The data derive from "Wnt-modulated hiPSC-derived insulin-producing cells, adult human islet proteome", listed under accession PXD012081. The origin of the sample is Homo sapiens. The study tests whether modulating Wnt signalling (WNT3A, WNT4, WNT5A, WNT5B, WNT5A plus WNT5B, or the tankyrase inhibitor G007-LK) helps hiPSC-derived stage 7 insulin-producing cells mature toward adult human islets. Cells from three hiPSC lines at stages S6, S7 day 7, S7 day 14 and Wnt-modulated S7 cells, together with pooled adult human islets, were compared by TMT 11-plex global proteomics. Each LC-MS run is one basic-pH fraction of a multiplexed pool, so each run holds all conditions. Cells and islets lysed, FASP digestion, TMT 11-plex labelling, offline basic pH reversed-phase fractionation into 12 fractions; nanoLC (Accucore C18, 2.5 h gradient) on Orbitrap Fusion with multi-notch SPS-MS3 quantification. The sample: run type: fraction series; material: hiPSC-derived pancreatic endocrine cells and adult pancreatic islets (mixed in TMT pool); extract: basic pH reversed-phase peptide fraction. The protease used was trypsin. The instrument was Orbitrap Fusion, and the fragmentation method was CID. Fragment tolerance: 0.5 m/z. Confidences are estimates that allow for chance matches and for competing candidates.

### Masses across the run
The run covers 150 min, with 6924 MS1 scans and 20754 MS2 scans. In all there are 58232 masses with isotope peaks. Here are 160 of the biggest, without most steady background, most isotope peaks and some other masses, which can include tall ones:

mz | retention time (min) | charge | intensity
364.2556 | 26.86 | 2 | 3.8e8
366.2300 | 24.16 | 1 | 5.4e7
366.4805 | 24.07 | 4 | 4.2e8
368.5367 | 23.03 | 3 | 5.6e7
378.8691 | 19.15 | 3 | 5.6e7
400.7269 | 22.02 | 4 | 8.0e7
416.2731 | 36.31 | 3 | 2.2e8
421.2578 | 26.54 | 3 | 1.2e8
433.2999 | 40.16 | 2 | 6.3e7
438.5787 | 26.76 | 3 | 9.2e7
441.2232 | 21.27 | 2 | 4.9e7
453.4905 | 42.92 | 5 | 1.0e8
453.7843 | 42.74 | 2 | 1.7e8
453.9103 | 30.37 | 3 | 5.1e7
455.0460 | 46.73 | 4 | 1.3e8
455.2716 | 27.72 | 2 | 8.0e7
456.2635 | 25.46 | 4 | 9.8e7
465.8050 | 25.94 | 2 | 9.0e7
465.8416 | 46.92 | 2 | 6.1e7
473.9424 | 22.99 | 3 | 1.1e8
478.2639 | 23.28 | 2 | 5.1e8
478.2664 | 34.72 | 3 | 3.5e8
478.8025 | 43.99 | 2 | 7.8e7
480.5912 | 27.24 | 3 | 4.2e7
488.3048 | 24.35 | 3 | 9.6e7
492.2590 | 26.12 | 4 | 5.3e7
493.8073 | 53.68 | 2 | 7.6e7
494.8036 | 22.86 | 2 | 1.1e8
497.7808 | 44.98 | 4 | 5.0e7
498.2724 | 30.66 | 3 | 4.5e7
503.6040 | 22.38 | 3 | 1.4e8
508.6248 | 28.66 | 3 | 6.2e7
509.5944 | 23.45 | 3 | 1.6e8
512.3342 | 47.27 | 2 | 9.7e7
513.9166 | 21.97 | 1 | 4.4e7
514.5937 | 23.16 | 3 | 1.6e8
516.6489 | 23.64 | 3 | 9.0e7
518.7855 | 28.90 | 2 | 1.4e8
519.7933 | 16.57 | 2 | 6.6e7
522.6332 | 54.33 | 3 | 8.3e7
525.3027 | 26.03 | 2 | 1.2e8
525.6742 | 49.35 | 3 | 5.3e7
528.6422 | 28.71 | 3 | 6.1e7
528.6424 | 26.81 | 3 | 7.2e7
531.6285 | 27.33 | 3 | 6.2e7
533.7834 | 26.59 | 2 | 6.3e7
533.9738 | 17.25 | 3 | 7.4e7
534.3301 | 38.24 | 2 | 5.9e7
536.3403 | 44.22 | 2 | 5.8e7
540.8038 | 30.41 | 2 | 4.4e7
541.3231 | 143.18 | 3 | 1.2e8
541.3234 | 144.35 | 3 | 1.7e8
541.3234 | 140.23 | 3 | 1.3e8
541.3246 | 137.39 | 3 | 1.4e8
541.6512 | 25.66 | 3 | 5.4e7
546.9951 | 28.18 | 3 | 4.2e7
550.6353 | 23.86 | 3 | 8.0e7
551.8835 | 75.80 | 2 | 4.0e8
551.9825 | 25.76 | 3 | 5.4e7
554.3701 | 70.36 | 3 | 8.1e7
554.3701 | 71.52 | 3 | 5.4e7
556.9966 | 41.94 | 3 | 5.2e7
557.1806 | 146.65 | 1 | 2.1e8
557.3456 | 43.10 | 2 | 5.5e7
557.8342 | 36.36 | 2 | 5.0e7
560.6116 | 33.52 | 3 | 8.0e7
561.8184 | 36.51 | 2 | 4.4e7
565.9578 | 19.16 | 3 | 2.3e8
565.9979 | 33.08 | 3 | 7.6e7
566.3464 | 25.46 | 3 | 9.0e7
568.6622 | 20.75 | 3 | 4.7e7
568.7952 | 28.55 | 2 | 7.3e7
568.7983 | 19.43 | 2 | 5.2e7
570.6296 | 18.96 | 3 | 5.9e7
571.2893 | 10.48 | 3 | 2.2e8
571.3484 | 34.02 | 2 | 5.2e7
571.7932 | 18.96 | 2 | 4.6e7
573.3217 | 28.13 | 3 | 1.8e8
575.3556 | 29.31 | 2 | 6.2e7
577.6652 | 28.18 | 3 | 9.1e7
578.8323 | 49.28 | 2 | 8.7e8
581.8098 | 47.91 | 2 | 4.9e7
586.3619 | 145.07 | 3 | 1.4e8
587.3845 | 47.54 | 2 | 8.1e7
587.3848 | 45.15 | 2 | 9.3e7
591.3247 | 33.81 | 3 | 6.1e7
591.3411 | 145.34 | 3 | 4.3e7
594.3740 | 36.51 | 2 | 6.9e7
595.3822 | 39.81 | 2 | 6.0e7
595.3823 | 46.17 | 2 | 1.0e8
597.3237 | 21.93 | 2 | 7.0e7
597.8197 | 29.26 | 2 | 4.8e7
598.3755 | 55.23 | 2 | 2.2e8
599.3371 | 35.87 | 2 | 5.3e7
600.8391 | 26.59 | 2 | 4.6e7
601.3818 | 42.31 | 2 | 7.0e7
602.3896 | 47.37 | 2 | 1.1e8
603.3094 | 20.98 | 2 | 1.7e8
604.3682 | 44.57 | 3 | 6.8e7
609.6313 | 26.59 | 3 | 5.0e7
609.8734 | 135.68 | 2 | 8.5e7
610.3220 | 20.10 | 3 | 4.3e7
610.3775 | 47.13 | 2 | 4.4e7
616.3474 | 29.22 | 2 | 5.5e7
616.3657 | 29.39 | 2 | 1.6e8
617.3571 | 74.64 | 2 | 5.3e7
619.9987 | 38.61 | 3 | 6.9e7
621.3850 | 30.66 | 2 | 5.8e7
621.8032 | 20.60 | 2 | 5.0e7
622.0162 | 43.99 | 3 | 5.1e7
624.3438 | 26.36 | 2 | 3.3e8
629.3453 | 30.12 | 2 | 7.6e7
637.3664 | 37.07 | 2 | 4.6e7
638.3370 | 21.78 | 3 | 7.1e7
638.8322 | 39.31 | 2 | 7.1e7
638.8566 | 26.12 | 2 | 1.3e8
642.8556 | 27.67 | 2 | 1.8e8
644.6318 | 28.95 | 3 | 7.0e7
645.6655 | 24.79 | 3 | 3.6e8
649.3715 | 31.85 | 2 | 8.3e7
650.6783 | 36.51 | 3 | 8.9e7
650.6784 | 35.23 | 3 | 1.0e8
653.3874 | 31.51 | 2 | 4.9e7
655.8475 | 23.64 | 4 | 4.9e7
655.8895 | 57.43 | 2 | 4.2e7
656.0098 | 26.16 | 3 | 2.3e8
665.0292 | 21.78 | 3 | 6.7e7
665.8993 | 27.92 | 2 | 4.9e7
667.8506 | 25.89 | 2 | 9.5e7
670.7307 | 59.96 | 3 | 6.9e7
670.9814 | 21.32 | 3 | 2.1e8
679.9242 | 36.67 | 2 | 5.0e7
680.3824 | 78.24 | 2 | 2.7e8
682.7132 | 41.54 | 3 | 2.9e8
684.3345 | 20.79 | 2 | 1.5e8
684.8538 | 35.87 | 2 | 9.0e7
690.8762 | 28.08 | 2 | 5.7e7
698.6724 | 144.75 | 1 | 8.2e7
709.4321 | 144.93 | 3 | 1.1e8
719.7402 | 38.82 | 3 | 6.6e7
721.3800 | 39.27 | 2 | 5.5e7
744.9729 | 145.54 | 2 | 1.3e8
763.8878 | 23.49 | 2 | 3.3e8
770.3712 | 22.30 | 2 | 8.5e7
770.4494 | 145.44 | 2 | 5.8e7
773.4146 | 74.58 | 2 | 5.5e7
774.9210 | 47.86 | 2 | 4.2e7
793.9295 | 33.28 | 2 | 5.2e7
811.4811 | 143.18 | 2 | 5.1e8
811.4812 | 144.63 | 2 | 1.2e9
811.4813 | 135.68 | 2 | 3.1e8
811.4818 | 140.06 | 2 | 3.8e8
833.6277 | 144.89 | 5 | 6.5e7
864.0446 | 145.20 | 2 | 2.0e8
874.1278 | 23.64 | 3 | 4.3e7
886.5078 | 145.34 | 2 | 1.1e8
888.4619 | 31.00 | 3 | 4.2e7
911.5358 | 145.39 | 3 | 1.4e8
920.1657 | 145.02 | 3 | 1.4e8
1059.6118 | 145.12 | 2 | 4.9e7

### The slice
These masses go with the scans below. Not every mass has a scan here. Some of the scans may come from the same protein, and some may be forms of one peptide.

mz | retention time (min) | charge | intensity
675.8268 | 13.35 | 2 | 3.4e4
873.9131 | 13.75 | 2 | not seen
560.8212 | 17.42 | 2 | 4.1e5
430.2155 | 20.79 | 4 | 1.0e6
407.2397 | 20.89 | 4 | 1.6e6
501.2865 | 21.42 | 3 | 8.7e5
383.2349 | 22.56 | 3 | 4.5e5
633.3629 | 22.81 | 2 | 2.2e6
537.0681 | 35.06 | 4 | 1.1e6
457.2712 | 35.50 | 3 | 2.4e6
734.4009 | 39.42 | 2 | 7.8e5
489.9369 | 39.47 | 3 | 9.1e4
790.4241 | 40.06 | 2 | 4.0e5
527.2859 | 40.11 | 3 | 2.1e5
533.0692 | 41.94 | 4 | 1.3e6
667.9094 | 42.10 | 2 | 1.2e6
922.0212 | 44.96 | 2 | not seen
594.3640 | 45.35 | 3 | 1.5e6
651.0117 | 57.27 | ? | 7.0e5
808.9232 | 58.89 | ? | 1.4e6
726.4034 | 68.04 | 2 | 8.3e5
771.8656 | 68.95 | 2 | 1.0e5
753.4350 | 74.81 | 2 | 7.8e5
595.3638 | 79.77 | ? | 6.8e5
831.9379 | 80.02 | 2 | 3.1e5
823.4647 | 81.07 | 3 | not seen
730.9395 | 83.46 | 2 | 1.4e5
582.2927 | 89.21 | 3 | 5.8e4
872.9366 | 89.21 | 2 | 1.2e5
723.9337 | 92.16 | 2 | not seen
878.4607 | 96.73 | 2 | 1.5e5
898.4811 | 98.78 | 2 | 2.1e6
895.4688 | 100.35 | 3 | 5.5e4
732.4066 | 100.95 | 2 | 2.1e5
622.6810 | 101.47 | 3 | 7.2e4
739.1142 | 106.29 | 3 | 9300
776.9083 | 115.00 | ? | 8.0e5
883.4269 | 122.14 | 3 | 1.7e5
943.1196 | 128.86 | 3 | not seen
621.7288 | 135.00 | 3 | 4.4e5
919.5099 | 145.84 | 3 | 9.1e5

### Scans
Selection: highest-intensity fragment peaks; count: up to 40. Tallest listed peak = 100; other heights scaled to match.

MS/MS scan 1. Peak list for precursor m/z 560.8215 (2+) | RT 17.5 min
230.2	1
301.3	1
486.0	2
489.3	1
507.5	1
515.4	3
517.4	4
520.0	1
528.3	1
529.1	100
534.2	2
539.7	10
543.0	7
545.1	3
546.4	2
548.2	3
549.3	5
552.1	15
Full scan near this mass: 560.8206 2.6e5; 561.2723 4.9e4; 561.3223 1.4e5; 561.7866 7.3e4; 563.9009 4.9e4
Peak identities: 552.1 (precursor-H2O²⁺)
Proposed sequence: (tmt)-VAAM(ox)SVAAR
Estimated confidence: 0.60
Other candidates: another sequence or form (confidence 0.40)

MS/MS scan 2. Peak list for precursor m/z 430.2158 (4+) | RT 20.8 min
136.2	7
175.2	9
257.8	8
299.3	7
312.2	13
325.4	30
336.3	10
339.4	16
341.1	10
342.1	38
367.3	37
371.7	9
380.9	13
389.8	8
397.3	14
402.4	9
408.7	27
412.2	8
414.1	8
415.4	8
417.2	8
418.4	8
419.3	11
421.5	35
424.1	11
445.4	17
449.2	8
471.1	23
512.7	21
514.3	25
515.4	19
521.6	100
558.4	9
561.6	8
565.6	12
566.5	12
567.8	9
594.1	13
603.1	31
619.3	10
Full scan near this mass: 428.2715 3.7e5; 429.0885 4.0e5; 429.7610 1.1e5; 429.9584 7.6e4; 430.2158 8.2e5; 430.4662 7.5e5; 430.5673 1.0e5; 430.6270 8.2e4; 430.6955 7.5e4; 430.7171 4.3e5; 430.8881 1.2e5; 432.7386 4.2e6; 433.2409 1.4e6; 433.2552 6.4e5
Peak identities: 136.2 (Y immonium) | 175.2 (y1) | 257.8 (b2²⁺) | 312.2 (y2) | 339.4 (b3²⁺ or a1) | 367.3 (b1) | 389.8 (b4²⁺) | 397.3 (y6²⁺) | 402.4 (y9³⁺) | 449.2 (y3) | 471.1 (y7²⁺) | 514.3 (b2) | 521.6 (y8²⁺) | 603.1 (y9²⁺)
Proposed sequence: (tmt)-HFYTFTNEHHR
Estimated confidence: 0.99
Other candidates: none found

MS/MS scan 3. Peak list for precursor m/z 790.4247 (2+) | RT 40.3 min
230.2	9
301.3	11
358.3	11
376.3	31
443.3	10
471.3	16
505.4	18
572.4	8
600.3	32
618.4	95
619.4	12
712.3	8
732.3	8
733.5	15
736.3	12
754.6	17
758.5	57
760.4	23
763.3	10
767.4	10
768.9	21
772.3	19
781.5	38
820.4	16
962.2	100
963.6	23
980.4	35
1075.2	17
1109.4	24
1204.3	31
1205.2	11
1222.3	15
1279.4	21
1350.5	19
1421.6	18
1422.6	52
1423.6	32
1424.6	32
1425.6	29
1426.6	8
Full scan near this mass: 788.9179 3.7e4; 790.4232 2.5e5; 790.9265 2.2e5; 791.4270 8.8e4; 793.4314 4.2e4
Peak identities: 301.3 (b1) | 358.3 (b2 or y1-H2O) | 376.3 (y1) | 443.3 (a3) | 471.3 (b3) | 505.4 (y2) | 572.4 (a4) | 600.3 (b4) | 618.4 (y3) | 619.4 (y3 13C) | 732.3 (a5) | 733.5 (y4) | 760.4 (b5) | 781.5 (precursor-H2O²⁺) | 820.4 (y5) | 962.2 (b7) | 963.6 (y6-NH3) | 980.4 (y6) | 1075.2 (b8) | 1109.4 (y7) | 1204.3 (b9) | 1205.2 (b9 13C) | 1279.4 (y9)
Proposed sequence: (tmt)-AGLEC(cam)SDIEK(tmt)
Estimated confidence: 0.99
Other candidates: none found

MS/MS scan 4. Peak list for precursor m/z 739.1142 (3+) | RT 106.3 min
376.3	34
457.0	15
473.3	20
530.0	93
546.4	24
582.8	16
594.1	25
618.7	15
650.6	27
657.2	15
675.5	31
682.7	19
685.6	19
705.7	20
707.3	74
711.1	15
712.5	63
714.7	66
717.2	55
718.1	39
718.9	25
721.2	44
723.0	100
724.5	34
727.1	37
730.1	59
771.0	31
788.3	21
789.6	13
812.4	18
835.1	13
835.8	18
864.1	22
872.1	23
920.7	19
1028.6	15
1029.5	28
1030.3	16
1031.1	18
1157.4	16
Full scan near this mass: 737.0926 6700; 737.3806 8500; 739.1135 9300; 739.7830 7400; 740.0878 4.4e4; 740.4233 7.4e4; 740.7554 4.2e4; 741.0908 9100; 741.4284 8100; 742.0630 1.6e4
Peak identities: 376.3 (y1) | 473.3 (b2) | 530.0 (b5²⁺) | 546.4 (y3) | 594.1 (b6²⁺) | 650.6 (b7²⁺) | 675.5 (y4) | 714.7 (b8²⁺) | 771.0 (b9²⁺) | 835.8 (b10²⁺) | 864.1 (b11²⁺) | 872.1 (y11²⁺) | 920.7 (b12²⁺)
Proposed sequence: (tmt)-NEK(tmt)LDQLQLEGLK(tmt)
Estimated confidence: 0.99
Other candidates: none found

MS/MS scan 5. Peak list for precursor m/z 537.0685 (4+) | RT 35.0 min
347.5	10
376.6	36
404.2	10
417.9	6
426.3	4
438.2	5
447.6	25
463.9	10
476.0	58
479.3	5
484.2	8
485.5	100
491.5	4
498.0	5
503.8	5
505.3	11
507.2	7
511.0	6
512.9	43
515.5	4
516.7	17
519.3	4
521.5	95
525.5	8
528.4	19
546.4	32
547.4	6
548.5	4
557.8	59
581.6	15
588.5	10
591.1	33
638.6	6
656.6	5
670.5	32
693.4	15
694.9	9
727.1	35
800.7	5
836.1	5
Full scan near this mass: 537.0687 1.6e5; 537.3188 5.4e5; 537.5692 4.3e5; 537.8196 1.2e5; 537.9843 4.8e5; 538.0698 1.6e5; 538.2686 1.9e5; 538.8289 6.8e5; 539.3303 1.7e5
Peak identities: 347.5 (y4²⁺) | 447.6 (b8³⁺) | 528.4 (y3-H2O) | 546.4 (y3) | 547.4 (y3 13C) | 557.8 (b11³⁺ or y11³⁺) | 588.5 (y9²⁺) | 670.5 (b8²⁺) | 693.4 (y4) | 727.1 (b9²⁺) | 800.7 (b10²⁺)
Proposed sequence: (tmt)-M(ox)VHK(tmt)PSGQIM(ox)AVK(tmt)
Estimated confidence: 0.99
Other candidates: none found

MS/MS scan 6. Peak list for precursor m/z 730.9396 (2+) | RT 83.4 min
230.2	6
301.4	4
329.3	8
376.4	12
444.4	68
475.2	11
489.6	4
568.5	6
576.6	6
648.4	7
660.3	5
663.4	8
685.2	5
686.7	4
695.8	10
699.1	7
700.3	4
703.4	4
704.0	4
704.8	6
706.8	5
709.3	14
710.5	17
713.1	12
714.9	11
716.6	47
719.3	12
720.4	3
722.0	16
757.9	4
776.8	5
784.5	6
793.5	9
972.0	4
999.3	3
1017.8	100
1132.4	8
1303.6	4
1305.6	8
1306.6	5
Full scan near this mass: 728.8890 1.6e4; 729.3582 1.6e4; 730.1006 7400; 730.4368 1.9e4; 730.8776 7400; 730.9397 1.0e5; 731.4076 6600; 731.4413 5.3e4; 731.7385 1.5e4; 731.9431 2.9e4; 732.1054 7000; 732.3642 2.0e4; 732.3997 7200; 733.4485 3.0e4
Peak identities: 301.4 (a1) | 329.3 (b1) | 376.4 (y1) | 444.4 (b2) | 489.6 (y2) | 576.6 (y3) | 663.4 (y4) | 722.0 (precursor-H2O²⁺) | 1017.8 (y8)
Proposed sequence: (tmt)-VDPGSISSLK(tmt)
Estimated confidence: 0.99
Other candidates: none found

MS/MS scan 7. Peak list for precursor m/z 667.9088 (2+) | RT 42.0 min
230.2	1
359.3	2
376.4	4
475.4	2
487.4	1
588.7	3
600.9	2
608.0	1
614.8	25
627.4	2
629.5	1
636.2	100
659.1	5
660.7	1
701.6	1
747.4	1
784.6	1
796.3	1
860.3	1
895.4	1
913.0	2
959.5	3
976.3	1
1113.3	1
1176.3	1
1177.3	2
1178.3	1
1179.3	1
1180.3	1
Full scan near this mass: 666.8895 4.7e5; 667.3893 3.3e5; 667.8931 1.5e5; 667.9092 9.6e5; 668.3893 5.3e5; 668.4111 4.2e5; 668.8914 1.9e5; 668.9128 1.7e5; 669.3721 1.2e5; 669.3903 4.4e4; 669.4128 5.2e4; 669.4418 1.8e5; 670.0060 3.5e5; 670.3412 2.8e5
Peak identities: 376.4 (y1) | 588.7 (y3) | 659.1 (precursor-H2O²⁺)
Proposed sequence: (tmt)-EQM(ox)ILVK(tmt)
Estimated confidence: 0.90
Other candidates: none found

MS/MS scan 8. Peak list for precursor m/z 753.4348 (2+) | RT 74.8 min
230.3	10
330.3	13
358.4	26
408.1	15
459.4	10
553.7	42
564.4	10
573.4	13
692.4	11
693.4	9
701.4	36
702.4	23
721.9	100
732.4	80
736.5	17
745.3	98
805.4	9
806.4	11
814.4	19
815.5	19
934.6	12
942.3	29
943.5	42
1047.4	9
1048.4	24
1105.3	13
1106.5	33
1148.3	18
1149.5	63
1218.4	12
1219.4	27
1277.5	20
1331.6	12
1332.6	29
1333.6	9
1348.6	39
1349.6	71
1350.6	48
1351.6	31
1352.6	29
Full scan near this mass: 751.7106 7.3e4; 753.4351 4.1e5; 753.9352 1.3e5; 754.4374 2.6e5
Peak identities: 330.3 (a1) | 358.4 (b1) | 459.4 (b2) | 564.4 (y4) | 573.4 (b3) | 692.4 (y5) | 701.4 (b4) | 745.3 (precursor-NH3²⁺) | 805.4 (y6) | 814.4 (b5) | 942.3 (b6) | 1047.4 (y8) | 1105.3 (b7) | 1148.3 (y9) | 1218.4 (b8) | 1331.6 (b9)
Proposed sequence: (tmt)-QTNQLQYLLR
Estimated confidence: 0.99
Other candidates: none found

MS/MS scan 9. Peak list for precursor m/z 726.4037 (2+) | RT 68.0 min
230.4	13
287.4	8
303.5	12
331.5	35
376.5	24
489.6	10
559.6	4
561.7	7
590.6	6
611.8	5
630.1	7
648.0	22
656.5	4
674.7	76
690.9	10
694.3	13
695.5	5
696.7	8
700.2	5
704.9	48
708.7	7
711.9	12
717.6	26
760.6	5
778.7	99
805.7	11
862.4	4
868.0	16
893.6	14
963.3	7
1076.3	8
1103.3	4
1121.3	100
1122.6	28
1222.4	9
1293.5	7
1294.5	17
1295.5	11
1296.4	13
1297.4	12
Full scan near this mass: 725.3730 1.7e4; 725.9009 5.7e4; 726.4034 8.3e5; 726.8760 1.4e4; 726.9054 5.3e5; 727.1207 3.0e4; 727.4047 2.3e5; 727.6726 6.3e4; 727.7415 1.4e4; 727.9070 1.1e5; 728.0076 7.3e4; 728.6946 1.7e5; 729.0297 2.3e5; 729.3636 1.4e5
Peak identities: 303.5 (a1) | 331.5 (b1) | 376.5 (y1) | 489.6 (y2) | 559.6 (b3) | 561.7 (y8²⁺) | 590.6 (y3) | 656.5 (b4-H2O) | 674.7 (b4) | 717.6 (precursor-H2O²⁺) | 760.6 (y5-H2O) | 778.7 (y5) | 805.7 (b5) | 862.4 (b6) | 893.6 (y6)
Proposed sequence: (tmt)-TPMDMGTIK(tmt)
Estimated confidence: 0.99
Other candidates: none found

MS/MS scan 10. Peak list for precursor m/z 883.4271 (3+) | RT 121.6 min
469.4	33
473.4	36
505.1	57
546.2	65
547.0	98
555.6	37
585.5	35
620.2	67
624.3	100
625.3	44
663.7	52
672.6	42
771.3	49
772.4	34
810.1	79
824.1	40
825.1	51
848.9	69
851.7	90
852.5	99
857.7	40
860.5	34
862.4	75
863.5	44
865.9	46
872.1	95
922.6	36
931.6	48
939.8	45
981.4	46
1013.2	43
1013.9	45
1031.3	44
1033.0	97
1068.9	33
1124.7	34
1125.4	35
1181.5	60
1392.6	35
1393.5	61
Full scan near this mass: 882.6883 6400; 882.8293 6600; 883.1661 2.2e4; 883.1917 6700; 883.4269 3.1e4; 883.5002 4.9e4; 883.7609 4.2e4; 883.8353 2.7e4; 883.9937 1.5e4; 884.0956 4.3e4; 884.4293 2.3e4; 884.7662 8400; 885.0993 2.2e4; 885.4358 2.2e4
Peak identities: 585.5 (y5) | 624.3 (b4) | 625.3 (b4 13C) | 672.6 (b11²⁺) | 771.3 (y7) | 810.1 (b13²⁺) | 939.8 (b15²⁺) | 1013.2 (y18²⁺) | 1124.7 (b19²⁺) | 1392.6 (y12)
Proposed sequence: (tmt)-DAAHPSEATFSC(cam)DC(cam)VADALILR
Estimated confidence: 0.90
Other candidates: none found

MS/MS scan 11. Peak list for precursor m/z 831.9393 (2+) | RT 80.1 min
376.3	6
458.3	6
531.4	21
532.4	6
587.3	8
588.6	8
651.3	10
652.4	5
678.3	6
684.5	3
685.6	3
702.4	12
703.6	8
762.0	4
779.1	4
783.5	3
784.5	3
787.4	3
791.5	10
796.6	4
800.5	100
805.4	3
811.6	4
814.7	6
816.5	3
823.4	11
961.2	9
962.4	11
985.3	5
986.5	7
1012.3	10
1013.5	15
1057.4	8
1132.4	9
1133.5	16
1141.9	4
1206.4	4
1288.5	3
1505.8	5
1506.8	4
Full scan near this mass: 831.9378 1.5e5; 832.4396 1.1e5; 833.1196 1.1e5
Peak identities: no ion series assigned
Proposed sequence: none found

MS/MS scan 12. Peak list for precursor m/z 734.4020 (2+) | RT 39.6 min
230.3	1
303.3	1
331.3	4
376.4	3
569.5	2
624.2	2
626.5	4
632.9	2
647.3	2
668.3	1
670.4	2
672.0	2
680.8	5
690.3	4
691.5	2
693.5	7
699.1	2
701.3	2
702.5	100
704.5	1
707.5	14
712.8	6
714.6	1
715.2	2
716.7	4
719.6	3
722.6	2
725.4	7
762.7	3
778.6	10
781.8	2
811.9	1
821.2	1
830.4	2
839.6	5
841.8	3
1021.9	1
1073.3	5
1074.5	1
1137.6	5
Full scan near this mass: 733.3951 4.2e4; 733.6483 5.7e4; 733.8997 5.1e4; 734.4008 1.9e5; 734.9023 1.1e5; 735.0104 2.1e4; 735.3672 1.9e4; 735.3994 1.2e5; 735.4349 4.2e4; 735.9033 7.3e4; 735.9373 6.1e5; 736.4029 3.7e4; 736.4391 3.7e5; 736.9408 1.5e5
Compared with scan 9, the neutral mass is about 16.00 Da heavier. Shared peaks include that scan's b1, y1 and y5. Shifted by that mass: that scan's b4 to 690.3.
Peak identities: 331.3 (b1) | 376.4 (y1) | 690.3 (b4) | 691.5 (b4 13C) | 725.4 (precursor-H2O²⁺) | 778.6 (y5) | 1137.6 (y8)
Proposed sequence: (tmt)-TPM(ox)DMGTIK(tmt)
Estimated confidence: 0.90
Other candidates: none found

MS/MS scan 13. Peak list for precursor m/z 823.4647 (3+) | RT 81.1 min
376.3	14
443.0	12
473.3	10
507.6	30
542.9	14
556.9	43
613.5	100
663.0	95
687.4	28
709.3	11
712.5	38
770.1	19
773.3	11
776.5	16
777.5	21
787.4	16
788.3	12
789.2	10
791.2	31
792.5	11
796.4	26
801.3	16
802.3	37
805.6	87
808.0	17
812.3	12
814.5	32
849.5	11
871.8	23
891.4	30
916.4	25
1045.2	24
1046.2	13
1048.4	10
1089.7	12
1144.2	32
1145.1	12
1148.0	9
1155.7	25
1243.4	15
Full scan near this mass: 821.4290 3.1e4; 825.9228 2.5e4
Peak identities: 443.0 (b4²⁺) | 507.6 (b5²⁺) | 556.9 (b6²⁺) | 613.5 (b7²⁺) | 663.0 (b8²⁺) | 687.4 (y6) | 712.5 (b9²⁺) | 802.3 (y7) | 891.4 (b12²⁺) | 916.4 (y8) | 1045.2 (y9) | 1046.2 (y9 13C) | 1048.4 (b15²⁺) | 1144.2 (y10) | 1145.1 (y10 13C) | 1148.0 (b17²⁺) | 1243.4 (y11)
Proposed sequence: (tmt)-AK(tmt)PEEVLVVENDQGEVVR
Estimated confidence: 0.99
Other candidates: none found

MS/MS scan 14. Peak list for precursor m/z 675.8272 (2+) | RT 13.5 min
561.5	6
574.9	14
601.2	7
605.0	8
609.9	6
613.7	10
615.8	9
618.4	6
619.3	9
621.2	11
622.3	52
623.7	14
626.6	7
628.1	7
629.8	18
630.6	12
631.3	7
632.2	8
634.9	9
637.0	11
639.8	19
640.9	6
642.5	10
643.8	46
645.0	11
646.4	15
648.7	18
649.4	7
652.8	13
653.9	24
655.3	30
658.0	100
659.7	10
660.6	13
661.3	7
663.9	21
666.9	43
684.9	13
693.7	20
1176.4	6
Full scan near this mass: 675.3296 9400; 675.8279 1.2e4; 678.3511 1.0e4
Peak identities: 632.2 (y5-NH3) | 649.4 (y5) | 666.9 (precursor-H2O²⁺) | 1176.4 (b8)
Proposed sequence: (tmt)-C(cam)IQAC(cam)GQER
Estimated confidence: 0.45
Other candidates: (tmt)-C(cam)LQAC(cam)GQER (confidence 0.45)
The sequence fits with Ile and with Leu.

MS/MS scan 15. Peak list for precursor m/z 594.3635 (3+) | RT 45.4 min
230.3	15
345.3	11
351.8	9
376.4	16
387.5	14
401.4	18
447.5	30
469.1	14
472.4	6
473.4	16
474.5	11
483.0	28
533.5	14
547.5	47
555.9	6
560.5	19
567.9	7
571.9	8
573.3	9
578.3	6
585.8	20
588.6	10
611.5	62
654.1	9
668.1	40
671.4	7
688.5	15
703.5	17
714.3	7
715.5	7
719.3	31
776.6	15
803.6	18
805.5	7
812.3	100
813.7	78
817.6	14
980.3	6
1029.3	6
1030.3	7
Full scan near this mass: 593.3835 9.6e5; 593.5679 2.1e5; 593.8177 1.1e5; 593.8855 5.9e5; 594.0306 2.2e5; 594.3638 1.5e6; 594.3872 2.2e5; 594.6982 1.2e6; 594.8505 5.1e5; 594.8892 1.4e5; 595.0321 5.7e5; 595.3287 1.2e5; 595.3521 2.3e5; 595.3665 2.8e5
Peak identities: 345.3 (b1) | 351.8 (b2²⁺) | 376.4 (y1) | 401.4 (b3²⁺) | 447.5 (y2) | 483.0 (b4²⁺) | 547.5 (b5²⁺) | 560.5 (y3) | 588.6 (precursor-H2O³⁺) | 611.5 (b6²⁺) | 668.1 (b7²⁺) | 688.5 (y4) | 703.5 (b8²⁺) | 719.3 (y8²⁺) | 817.6 (y5)
Proposed sequence: (tmt)-DK(tmt)VYEQLAK(tmt)
Estimated confidence: 0.99
Other candidates: none found

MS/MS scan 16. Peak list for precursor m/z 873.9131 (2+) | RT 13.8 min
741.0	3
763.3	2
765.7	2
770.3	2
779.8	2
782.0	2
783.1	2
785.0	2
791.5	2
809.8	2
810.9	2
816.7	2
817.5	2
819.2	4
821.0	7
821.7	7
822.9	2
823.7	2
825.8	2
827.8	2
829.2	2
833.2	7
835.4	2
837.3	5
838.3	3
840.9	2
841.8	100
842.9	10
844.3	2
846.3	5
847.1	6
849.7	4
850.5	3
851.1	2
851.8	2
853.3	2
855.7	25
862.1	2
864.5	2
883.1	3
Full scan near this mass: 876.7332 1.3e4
Peak identities: no ion series assigned
Proposed sequence: (tmt)-M(ox)TASYEQASQETR
Estimated confidence: 0.60
Other candidates: another sequence or form (confidence 0.40)

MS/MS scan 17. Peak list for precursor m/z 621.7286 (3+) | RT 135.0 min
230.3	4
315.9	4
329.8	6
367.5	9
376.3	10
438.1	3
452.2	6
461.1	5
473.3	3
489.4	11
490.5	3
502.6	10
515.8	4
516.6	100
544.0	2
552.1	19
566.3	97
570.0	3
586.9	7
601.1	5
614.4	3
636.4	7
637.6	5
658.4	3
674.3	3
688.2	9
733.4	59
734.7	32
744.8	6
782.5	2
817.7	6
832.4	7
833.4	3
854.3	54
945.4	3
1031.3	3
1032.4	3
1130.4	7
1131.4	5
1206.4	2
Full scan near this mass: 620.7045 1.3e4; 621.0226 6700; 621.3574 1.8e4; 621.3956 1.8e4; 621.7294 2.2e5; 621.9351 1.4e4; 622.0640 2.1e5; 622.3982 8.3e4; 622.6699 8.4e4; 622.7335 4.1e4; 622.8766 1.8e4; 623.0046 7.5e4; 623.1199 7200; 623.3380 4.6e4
Peak identities: 329.8 (b2²⁺) | 367.5 (y4²⁺) | 376.3 (y1) | 489.4 (y2) | 490.5 (y2 13C) | 516.6 (b5²⁺) | 566.3 (b6²⁺) | 614.4 (b7²⁺) | 636.4 (y3) | 658.4 (b2) | 688.2 (b8²⁺) | 733.4 (y4) | 744.8 (b9²⁺) | 832.4 (y5) | 833.4 (y5 13C)
Proposed sequence: (tmt)-AK(tmt)PFEVPFLK(tmt)
Estimated confidence: 0.99
Other candidates: none found

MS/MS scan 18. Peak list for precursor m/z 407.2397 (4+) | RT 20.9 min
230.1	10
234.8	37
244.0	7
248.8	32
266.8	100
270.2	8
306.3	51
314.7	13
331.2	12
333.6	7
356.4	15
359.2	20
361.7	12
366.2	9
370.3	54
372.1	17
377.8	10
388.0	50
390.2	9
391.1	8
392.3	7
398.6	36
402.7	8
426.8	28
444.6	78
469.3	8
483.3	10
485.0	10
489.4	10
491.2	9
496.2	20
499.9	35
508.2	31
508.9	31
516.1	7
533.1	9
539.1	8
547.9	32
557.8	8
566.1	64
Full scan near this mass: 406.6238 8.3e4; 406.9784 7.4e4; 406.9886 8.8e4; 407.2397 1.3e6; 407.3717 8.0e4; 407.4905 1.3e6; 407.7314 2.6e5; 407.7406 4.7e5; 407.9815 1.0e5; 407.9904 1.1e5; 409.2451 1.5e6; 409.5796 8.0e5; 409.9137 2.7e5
Peak identities: 248.8 (b2²⁺) | 306.3 (b3²⁺) | 331.2 (a1 or y3²⁺) | 359.2 (b1) | 370.3 (b4²⁺) | 377.8 (y7³⁺) | 388.0 (y4²⁺) | 426.8 (b5²⁺) | 444.6 (y5²⁺) | 483.3 (b6²⁺) | 485.0 (b8³⁺) | 496.2 (b2) | 508.2 (y6²⁺) | 547.9 (b7²⁺) | 566.1 (y7²⁺)
Proposed sequence: (tmt)-EHDQLIEK(tmt)R
Estimated confidence: 0.99
Other candidates: none found

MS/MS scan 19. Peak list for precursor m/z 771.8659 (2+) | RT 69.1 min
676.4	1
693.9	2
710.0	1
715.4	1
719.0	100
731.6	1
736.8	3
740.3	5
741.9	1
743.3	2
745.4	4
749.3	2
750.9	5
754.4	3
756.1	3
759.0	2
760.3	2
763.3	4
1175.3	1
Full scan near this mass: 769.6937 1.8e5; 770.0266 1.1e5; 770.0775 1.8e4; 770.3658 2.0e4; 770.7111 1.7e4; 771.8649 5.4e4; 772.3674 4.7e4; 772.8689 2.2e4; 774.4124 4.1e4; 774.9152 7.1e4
Peak identities: no ion series assigned
Proposed sequence: unidentified

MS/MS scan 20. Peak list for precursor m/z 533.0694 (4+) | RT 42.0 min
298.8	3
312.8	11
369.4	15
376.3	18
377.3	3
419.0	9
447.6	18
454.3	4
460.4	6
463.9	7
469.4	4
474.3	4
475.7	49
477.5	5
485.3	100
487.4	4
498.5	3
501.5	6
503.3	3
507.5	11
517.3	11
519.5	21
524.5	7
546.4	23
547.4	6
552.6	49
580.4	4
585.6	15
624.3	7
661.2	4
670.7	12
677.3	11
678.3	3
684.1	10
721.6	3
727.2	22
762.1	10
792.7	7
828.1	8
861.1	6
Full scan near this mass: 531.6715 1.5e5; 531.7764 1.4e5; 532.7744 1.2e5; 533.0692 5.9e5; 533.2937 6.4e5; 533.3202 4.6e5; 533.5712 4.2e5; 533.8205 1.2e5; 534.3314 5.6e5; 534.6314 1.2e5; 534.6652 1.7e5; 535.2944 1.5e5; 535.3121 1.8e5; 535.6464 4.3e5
Compared with scan 5, the neutral mass is about 16.00 Da lighter. Recurring here: scan 5's b8²⁺, b8³⁺, b9²⁺ and y3. Moved by the same mass, divided by the ion's charge: that scan's b10²⁺ to 792.7, y4 to 677.3, y9²⁺ to 580.4.
Peak identities: 376.3 (y1) | 447.6 (b8³⁺) | 475.7 (y2) | 485.3 (b9³⁺) | 546.4 (y3) | 547.4 (y3 13C) | 552.6 (b11³⁺) | 580.4 (y9²⁺) | 670.7 (b8²⁺) | 677.3 (y4) | 678.3 (y4 13C) | 727.2 (b9²⁺) | 792.7 (b10²⁺)
Proposed sequence: (tmt)-M(ox)VHK(tmt)PSGQIMAVK(tmt)
Estimated confidence: 0.98
Other candidates: none found

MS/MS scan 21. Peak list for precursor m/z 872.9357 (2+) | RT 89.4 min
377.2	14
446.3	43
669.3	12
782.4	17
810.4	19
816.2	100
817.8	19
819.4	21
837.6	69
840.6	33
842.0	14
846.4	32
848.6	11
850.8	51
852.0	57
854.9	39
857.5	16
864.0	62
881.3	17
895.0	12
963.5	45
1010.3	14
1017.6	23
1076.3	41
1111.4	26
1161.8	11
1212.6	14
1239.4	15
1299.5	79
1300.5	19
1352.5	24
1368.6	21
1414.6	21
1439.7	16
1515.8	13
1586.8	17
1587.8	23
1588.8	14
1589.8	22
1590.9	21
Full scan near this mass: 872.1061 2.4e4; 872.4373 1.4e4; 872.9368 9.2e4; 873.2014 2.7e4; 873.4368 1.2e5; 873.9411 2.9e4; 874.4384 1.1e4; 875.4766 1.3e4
Peak identities: 377.2 (y3) | 446.3 (b2) | 669.3 (y5) | 782.4 (y6) | 846.4 (b6-H2O) | 864.0 (precursor-H2O²⁺) | 881.3 (y7) | 963.5 (b7) | 1010.3 (y8) | 1076.3 (b8) | 1111.4 (y9) | 1212.6 (y10) | 1239.4 (b9) | 1299.5 (y11) | 1300.5 (y11 13C) | 1368.6 (b10) | 1414.6 (y12) | 1439.7 (b11)
Proposed sequence: (tmt)-TDSTTEVIYEAMR
Estimated confidence: 0.99
Other candidates: none found

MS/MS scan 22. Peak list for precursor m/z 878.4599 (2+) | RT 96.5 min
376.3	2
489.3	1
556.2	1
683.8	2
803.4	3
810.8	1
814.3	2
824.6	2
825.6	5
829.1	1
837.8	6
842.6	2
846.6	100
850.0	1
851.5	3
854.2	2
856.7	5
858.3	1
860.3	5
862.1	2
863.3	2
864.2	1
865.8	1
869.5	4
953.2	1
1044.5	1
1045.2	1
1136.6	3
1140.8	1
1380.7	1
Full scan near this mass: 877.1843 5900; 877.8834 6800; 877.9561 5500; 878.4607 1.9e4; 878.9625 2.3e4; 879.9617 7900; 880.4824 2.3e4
Peak identities: 376.3 (y1) | 489.3 (y2) | 803.4 (y4) | 824.6 (b5) | 869.5 (precursor-H2O²⁺) | 1136.6 (y7) | 1380.7 (b9)
Proposed sequence: (tmt)-M(ox)NEGFEWQLK(tmt)
Estimated confidence: 0.90
Other candidates: none found

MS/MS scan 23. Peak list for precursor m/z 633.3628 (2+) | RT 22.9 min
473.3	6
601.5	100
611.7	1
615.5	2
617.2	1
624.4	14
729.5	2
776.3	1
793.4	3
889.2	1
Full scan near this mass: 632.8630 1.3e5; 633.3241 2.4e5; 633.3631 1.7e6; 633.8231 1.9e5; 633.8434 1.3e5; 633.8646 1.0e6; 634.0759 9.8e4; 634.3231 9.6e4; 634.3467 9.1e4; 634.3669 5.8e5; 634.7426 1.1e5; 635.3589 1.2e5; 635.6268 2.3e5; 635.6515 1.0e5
Peak identities: 473.3 (y2) | 624.4 (precursor-H2O²⁺) | 793.4 (b5)
Proposed sequence: (tmt)-M(ox)LSSEPK(tmt)
Estimated confidence: 0.90
Other candidates: none found

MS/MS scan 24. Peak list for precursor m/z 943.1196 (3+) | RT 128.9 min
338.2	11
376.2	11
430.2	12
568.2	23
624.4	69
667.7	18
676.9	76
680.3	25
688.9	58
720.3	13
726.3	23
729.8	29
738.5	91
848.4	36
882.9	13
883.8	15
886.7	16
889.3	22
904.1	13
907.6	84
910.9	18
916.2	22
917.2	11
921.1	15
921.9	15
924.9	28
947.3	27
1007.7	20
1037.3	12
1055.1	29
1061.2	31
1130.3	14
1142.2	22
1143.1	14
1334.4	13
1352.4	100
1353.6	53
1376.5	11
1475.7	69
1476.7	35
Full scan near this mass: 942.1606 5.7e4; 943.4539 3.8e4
Peak identities: 338.2 (y2) | 568.2 (y4) | 624.4 (b9²⁺) | 667.7 (y12-H2O²⁺) | 676.9 (y12²⁺) | 688.9 (b10²⁺) | 720.3 (b5) | 726.3 (y13²⁺) | 738.5 (b11²⁺) | 848.4 (b6) | 883.8 (y15²⁺) | 886.7 (b14²⁺) | 947.3 (b7) | 1037.3 (y9-H2O) | 1055.1 (y9) | 1061.2 (b8) | 1130.3 (b19²⁺) | 1142.2 (y10) | 1143.1 (y10 13C) | 1334.4 (y12-H2O) | 1352.4 (y12) | 1353.6 (y12 13C) | 1376.5 (b10) | 1475.7 (b11) | 1476.7 (b11 13C)
Proposed sequence: (tmt)-SATC(cam)AQVNWEVPLSN(deam)GTDVTEYR
Estimated confidence: 0.85
Other candidates: another sequence or form (confidence 0.15)

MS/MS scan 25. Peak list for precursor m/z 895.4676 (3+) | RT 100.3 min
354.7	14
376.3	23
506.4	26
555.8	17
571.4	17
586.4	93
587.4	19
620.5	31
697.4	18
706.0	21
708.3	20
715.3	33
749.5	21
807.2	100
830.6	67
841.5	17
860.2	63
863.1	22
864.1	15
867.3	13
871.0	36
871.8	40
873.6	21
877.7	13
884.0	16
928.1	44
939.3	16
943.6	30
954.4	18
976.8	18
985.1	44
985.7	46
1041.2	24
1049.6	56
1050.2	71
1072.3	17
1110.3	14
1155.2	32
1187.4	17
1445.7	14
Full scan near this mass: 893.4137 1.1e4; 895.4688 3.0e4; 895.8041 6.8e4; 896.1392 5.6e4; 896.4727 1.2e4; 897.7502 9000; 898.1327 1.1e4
Peak identities: 354.7 (b4²⁺) | 376.3 (y1) | 506.4 (b7²⁺) | 555.8 (b8²⁺) | 571.4 (b3) | 586.4 (y3) | 587.4 (y3 13C) | 620.5 (b9²⁺) | 706.0 (b11²⁺) | 708.3 (b4) | 715.3 (y4) | 749.5 (b12²⁺) | 807.2 (b13²⁺) | 830.6 (y5) | 871.8 (b14²⁺) | 928.1 (b15²⁺) | 939.3 (y15²⁺) | 943.6 (y6) | 954.4 (b6) | 976.8 (b16-H2O²⁺ or b16-NH3²⁺) | 985.7 (b16²⁺) | 1041.2 (b17-H2O²⁺) | 1050.2 (b17²⁺) | 1155.2 (b19²⁺) | 1187.4 (y8) | 1445.7 (y11)
Proposed sequence: (tmt)-QNVHVFGVEGNSDELDEPIK(tmt)
Estimated confidence: 0.99
Other candidates: none found

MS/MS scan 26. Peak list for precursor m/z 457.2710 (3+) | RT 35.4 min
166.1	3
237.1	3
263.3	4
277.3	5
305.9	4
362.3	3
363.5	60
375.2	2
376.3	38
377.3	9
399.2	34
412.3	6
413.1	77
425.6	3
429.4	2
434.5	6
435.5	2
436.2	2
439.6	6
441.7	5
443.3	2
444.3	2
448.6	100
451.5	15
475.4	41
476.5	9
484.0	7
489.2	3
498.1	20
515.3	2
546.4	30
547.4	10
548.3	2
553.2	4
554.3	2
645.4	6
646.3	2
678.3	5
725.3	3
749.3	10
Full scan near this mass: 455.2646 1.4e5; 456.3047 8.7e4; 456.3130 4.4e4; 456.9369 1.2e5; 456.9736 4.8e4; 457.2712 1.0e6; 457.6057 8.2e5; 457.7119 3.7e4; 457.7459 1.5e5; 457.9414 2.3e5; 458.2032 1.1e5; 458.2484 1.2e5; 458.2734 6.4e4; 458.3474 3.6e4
Peak identities: 277.3 (b2²⁺) | 305.9 (b3²⁺) | 363.5 (b4²⁺) | 376.3 (y1) | 377.3 (y1 13C) | 413.1 (b5²⁺) | 448.6 (b6²⁺) | 451.5 (precursor-H2O³⁺) | 475.4 (y2) | 476.5 (y2 13C) | 498.1 (b7²⁺) | 546.4 (y3) | 547.4 (y3 13C) | 553.2 (b2) | 554.3 (b2 13C) | 645.4 (y4) | 646.3 (y4 13C) | 725.3 (b4)
Proposed sequence: (tmt)-WHGDVAVK(tmt)
Estimated confidence: 0.99
Other candidates: none found

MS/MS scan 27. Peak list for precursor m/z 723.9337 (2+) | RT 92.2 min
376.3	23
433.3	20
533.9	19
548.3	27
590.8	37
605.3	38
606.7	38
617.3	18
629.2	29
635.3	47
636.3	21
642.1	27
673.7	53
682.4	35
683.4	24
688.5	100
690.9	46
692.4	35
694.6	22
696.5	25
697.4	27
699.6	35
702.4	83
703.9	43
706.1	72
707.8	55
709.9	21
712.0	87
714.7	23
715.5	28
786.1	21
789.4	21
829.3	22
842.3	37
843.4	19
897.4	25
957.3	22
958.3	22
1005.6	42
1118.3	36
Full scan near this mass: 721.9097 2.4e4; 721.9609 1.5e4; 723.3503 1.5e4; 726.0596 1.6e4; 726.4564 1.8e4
Peak identities: 605.3 (b3) | 714.7 (precursor-H2O²⁺) | 789.4 (b5) | 842.3 (y8) | 843.4 (y8 13C) | 1005.6 (y9) | 1118.3 (y10)
Proposed sequence: (tmt)-VLYLAGNQLAR
Estimated confidence: 0.90
Other candidates: none found

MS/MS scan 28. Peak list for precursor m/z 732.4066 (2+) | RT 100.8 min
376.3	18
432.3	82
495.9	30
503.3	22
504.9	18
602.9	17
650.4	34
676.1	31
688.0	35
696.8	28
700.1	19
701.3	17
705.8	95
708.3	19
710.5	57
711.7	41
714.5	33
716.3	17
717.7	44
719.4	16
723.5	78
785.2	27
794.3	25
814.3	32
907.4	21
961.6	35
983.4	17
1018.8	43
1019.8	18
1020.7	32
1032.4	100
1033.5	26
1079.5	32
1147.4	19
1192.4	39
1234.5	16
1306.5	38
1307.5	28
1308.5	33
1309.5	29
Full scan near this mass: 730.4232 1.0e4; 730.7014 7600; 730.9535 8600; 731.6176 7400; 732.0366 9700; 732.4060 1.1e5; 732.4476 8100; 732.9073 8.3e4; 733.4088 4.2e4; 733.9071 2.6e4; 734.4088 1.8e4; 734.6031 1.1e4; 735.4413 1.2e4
Peak identities: 432.3 (b2) | 503.3 (b3) | 650.4 (b4) | 719.4 (b5-H2O) | 723.5 (precursor-H2O²⁺) | 794.3 (b6) | 814.3 (y8) | 907.4 (b7) | 961.6 (y9) | 1032.4 (y10) | 1033.5 (y10 13C) | 1079.5 (b9) | 1147.4 (y11) | 1192.4 (b10)
Proposed sequence: (tmt)-SDAFSGLTALPR
Estimated confidence: 0.99
Other candidates: none found

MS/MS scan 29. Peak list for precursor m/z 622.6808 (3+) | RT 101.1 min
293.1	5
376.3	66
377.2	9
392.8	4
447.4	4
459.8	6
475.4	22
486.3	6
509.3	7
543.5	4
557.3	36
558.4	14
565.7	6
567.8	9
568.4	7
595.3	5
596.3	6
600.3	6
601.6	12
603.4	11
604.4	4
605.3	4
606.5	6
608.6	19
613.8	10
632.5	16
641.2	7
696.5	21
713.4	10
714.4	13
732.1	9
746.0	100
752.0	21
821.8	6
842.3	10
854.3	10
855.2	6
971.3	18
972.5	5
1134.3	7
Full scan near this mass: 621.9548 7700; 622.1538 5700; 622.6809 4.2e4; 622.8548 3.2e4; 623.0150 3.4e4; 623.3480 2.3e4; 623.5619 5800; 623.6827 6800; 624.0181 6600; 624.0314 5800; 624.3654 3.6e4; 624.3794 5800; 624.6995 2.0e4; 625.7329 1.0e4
Peak identities: 376.3 (y1) | 377.2 (y1 13C) | 475.4 (y2) | 486.3 (b6²⁺) | 567.8 (b7²⁺) | 600.3 (b3) | 603.4 (y3) | 604.4 (y3 13C) | 632.5 (b8²⁺) | 696.5 (b9²⁺) | 713.4 (b4) | 714.4 (y4-H2O) | 732.1 (y4) | 746.0 (b10²⁺) | 842.3 (b5) | 971.3 (b6) | 972.5 (b6 13C) | 1134.3 (b7)
Proposed sequence: (tmt)-QELLEEYEQVK(tmt)
Estimated confidence: 0.99
Other candidates: none found

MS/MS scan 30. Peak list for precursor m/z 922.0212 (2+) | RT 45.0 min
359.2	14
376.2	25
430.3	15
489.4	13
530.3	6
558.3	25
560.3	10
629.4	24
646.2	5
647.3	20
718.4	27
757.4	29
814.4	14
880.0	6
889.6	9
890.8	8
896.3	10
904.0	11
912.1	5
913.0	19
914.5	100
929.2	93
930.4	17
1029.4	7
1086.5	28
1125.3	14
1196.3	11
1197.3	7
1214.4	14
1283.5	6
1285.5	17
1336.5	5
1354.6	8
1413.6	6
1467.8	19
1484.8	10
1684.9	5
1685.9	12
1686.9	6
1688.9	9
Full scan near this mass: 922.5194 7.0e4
Peak identities: 359.2 (b1) | 376.2 (y1) | 430.3 (b2) | 489.4 (y2) | 530.3 (a3) | 558.3 (b3) | 560.3 (y3) | 629.4 (b4) | 647.3 (y4) | 718.4 (y5) | 757.4 (b5) | 814.4 (b6) | 913.0 (precursor-H2O²⁺) | 914.5 (y7) | 929.2 (b7) | 1029.4 (y8) | 1086.5 (y9) | 1125.3 (b9) | 1214.4 (y10) | 1283.5 (b11) | 1285.5 (y11) | 1336.5 (b12-H2O) | 1354.6 (b12) | 1413.6 (y12) | 1467.8 (b13) | 1484.8 (y13)
Proposed sequence: (tmt)-EAQAQGDPVASAIK(tmt)
Estimated confidence: 0.99
Other candidates: none found

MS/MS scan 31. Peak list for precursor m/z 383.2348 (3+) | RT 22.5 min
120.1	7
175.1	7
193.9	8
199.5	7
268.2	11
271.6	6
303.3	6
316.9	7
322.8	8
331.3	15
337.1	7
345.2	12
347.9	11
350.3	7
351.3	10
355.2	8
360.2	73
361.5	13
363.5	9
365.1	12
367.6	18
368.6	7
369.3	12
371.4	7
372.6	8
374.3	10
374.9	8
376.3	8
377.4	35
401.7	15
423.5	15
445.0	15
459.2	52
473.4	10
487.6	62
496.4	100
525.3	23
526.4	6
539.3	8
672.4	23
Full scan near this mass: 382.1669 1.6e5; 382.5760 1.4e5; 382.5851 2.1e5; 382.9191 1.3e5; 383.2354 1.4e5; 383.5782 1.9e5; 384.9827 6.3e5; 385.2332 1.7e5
Peak identities: 120.1 (F immonium) | 175.1 (y1) | 193.9 (b1²⁺) | 271.6 (b3²⁺) | 303.3 (y3) | 345.2 (b4²⁺) | 360.2 (y4) | 377.4 (precursor-H2O³⁺) | 423.5 (b6²⁺) | 459.2 (y5) | 487.6 (b8²⁺) | 525.3 (b3-NH3) | 526.4 (b3-NH3 13C)
Proposed sequence: (tmt)-RVGFVGAGR
Estimated confidence: 0.99
Other candidates: none found

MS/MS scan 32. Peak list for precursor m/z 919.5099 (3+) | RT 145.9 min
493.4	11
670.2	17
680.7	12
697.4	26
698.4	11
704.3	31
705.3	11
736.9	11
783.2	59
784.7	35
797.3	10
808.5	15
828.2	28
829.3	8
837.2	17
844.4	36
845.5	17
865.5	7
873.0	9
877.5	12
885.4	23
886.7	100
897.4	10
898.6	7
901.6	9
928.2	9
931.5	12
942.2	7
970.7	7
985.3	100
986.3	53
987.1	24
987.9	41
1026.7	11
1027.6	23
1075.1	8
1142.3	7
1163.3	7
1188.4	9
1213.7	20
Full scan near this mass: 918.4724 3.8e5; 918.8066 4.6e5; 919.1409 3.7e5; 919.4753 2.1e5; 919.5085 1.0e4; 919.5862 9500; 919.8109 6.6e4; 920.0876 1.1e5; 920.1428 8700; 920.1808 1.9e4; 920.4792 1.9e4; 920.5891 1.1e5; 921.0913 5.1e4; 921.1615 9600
Peak identities: 493.4 (y9²⁺) | 697.4 (b4) | 698.4 (b4 13C) | 704.3 (y6) | 705.3 (y6 13C) | 837.2 (b14²⁺) | 844.4 (b5) | 845.5 (b5 13C) | 877.5 (b15-H2O²⁺) | 886.7 (b15²⁺) | 970.7 (b17²⁺) | 985.3 (y9) | 986.3 (y9 13C)
Proposed sequence: (tmt)-QLLLFPNSTIGDSGVPALPSLTMR
Estimated confidence: 0.60
Other candidates: another sequence or form (confidence 0.40)

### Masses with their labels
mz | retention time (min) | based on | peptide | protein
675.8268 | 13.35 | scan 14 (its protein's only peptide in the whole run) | (tmt)-C(cam)IQAC(cam)GQER (I or L uncertain) | DDX11 (or a close relative) (rests on one peptide)
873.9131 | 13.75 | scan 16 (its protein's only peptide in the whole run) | (tmt)-M(ox)TASYEQASQETR (uncertain) | RESF1, if the peptide is right (rests on one peptide)
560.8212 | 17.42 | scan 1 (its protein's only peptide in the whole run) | (tmt)-VAAM(ox)SVAAR (uncertain) | DHX16, if the peptide is right (rests on one peptide)
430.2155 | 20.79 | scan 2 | (tmt)-HFYTFTNEHHR | DIS3
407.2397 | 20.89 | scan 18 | (tmt)-EHDQLIEK(tmt)R | XPO1
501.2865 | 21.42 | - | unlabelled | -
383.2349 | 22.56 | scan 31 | (tmt)-RVGFVGAGR | PYCR3
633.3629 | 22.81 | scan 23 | (tmt)-M(ox)LSSEPK(tmt) | TRMT6
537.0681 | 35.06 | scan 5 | (tmt)-M(ox)VHK(tmt)PSGQIM(ox)AVK(tmt) | MAP2K4
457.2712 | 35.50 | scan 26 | (tmt)-WHGDVAVK(tmt) | RAF1 (or a close relative)
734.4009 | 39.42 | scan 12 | (tmt)-TPM(ox)DMGTIK(tmt) | BRD4
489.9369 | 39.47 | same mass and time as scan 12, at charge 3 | (tmt)-TPM(ox)DMGTIK(tmt) | BRD4
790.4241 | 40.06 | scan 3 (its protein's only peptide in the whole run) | (tmt)-AGLEC(cam)SDIEK(tmt) | KALRN (rests on one peptide)
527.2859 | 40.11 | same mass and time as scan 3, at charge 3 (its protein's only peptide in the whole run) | (tmt)-AGLEC(cam)SDIEK(tmt) | KALRN (rests on one peptide)
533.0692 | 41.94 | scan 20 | (tmt)-M(ox)VHK(tmt)PSGQIMAVK(tmt) | MAP2K4
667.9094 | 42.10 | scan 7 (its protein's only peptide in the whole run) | (tmt)-EQM(ox)ILVK(tmt) | COG7 (rests on one peptide)
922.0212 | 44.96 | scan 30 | (tmt)-EAQAQGDPVASAIK(tmt) | NEMF
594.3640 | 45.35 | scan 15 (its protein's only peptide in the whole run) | (tmt)-DK(tmt)VYEQLAK(tmt) | UXT (rests on one peptide)
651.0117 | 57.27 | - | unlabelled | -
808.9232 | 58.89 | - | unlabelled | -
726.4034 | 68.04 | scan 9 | (tmt)-TPMDMGTIK(tmt) | BRD4
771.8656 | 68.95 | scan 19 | unlabelled | -
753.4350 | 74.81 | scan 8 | (tmt)-QTNQLQYLLR | BRD4
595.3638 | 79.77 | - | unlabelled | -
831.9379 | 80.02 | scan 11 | unlabelled | -
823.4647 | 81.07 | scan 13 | (tmt)-AK(tmt)PEEVLVVENDQGEVVR | XPO1
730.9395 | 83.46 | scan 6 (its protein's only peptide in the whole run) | (tmt)-VDPGSISSLK(tmt) | KANK4 (rests on one peptide)
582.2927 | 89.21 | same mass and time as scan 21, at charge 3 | (tmt)-TDSTTEVIYEAMR | APPL2
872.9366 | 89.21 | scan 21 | (tmt)-TDSTTEVIYEAMR | APPL2
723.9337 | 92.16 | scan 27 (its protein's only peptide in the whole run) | (tmt)-VLYLAGNQLAR | LRRC24 (rests on one peptide)
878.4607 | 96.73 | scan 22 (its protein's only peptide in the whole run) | (tmt)-M(ox)NEGFEWQLK(tmt) | DUSP12 (rests on one peptide)
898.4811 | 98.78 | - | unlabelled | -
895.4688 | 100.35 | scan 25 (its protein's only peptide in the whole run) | (tmt)-QNVHVFGVEGNSDELDEPIK(tmt) | THNSL2 (rests on one peptide)
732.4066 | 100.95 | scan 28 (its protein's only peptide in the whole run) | (tmt)-SDAFSGLTALPR | FIGN (rests on one peptide)
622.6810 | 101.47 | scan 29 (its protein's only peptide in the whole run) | (tmt)-QELLEEYEQVK(tmt) | KATNAL1 (rests on one peptide)
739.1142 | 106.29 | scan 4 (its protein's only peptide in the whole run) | (tmt)-NEK(tmt)LDQLQLEGLK(tmt) | PNPLA8 (rests on one peptide)
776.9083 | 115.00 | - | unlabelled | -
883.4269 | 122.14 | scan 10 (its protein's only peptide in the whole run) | (tmt)-DAAHPSEATFSC(cam)DC(cam)VADALILR | NHEJ1 (rests on one peptide)
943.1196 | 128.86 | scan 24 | (tmt)-SATC(cam)AQVNWEVPLSN(deam)GTDVTEYR | FNDC3A
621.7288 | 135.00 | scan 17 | (tmt)-AK(tmt)PFEVPFLK(tmt) | NUDT5
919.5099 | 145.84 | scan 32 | (tmt)-QLLLFPNSTIGDSGVPALPSLTMR (uncertain) | RAF1, if the peptide is right

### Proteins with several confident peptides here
- Scans 8, 9 and 12: 2 peptides of Bromodomain-containing protein 4 (BRD4, O60885). These scans cover residues 59-68 and 103-111 of its 1362 residues.
- Scans 13 and 18: 2 peptides of Exportin-1 (XPO1, O14980). These scans cover residues 332-340 and 425-442 of its 1071 residues.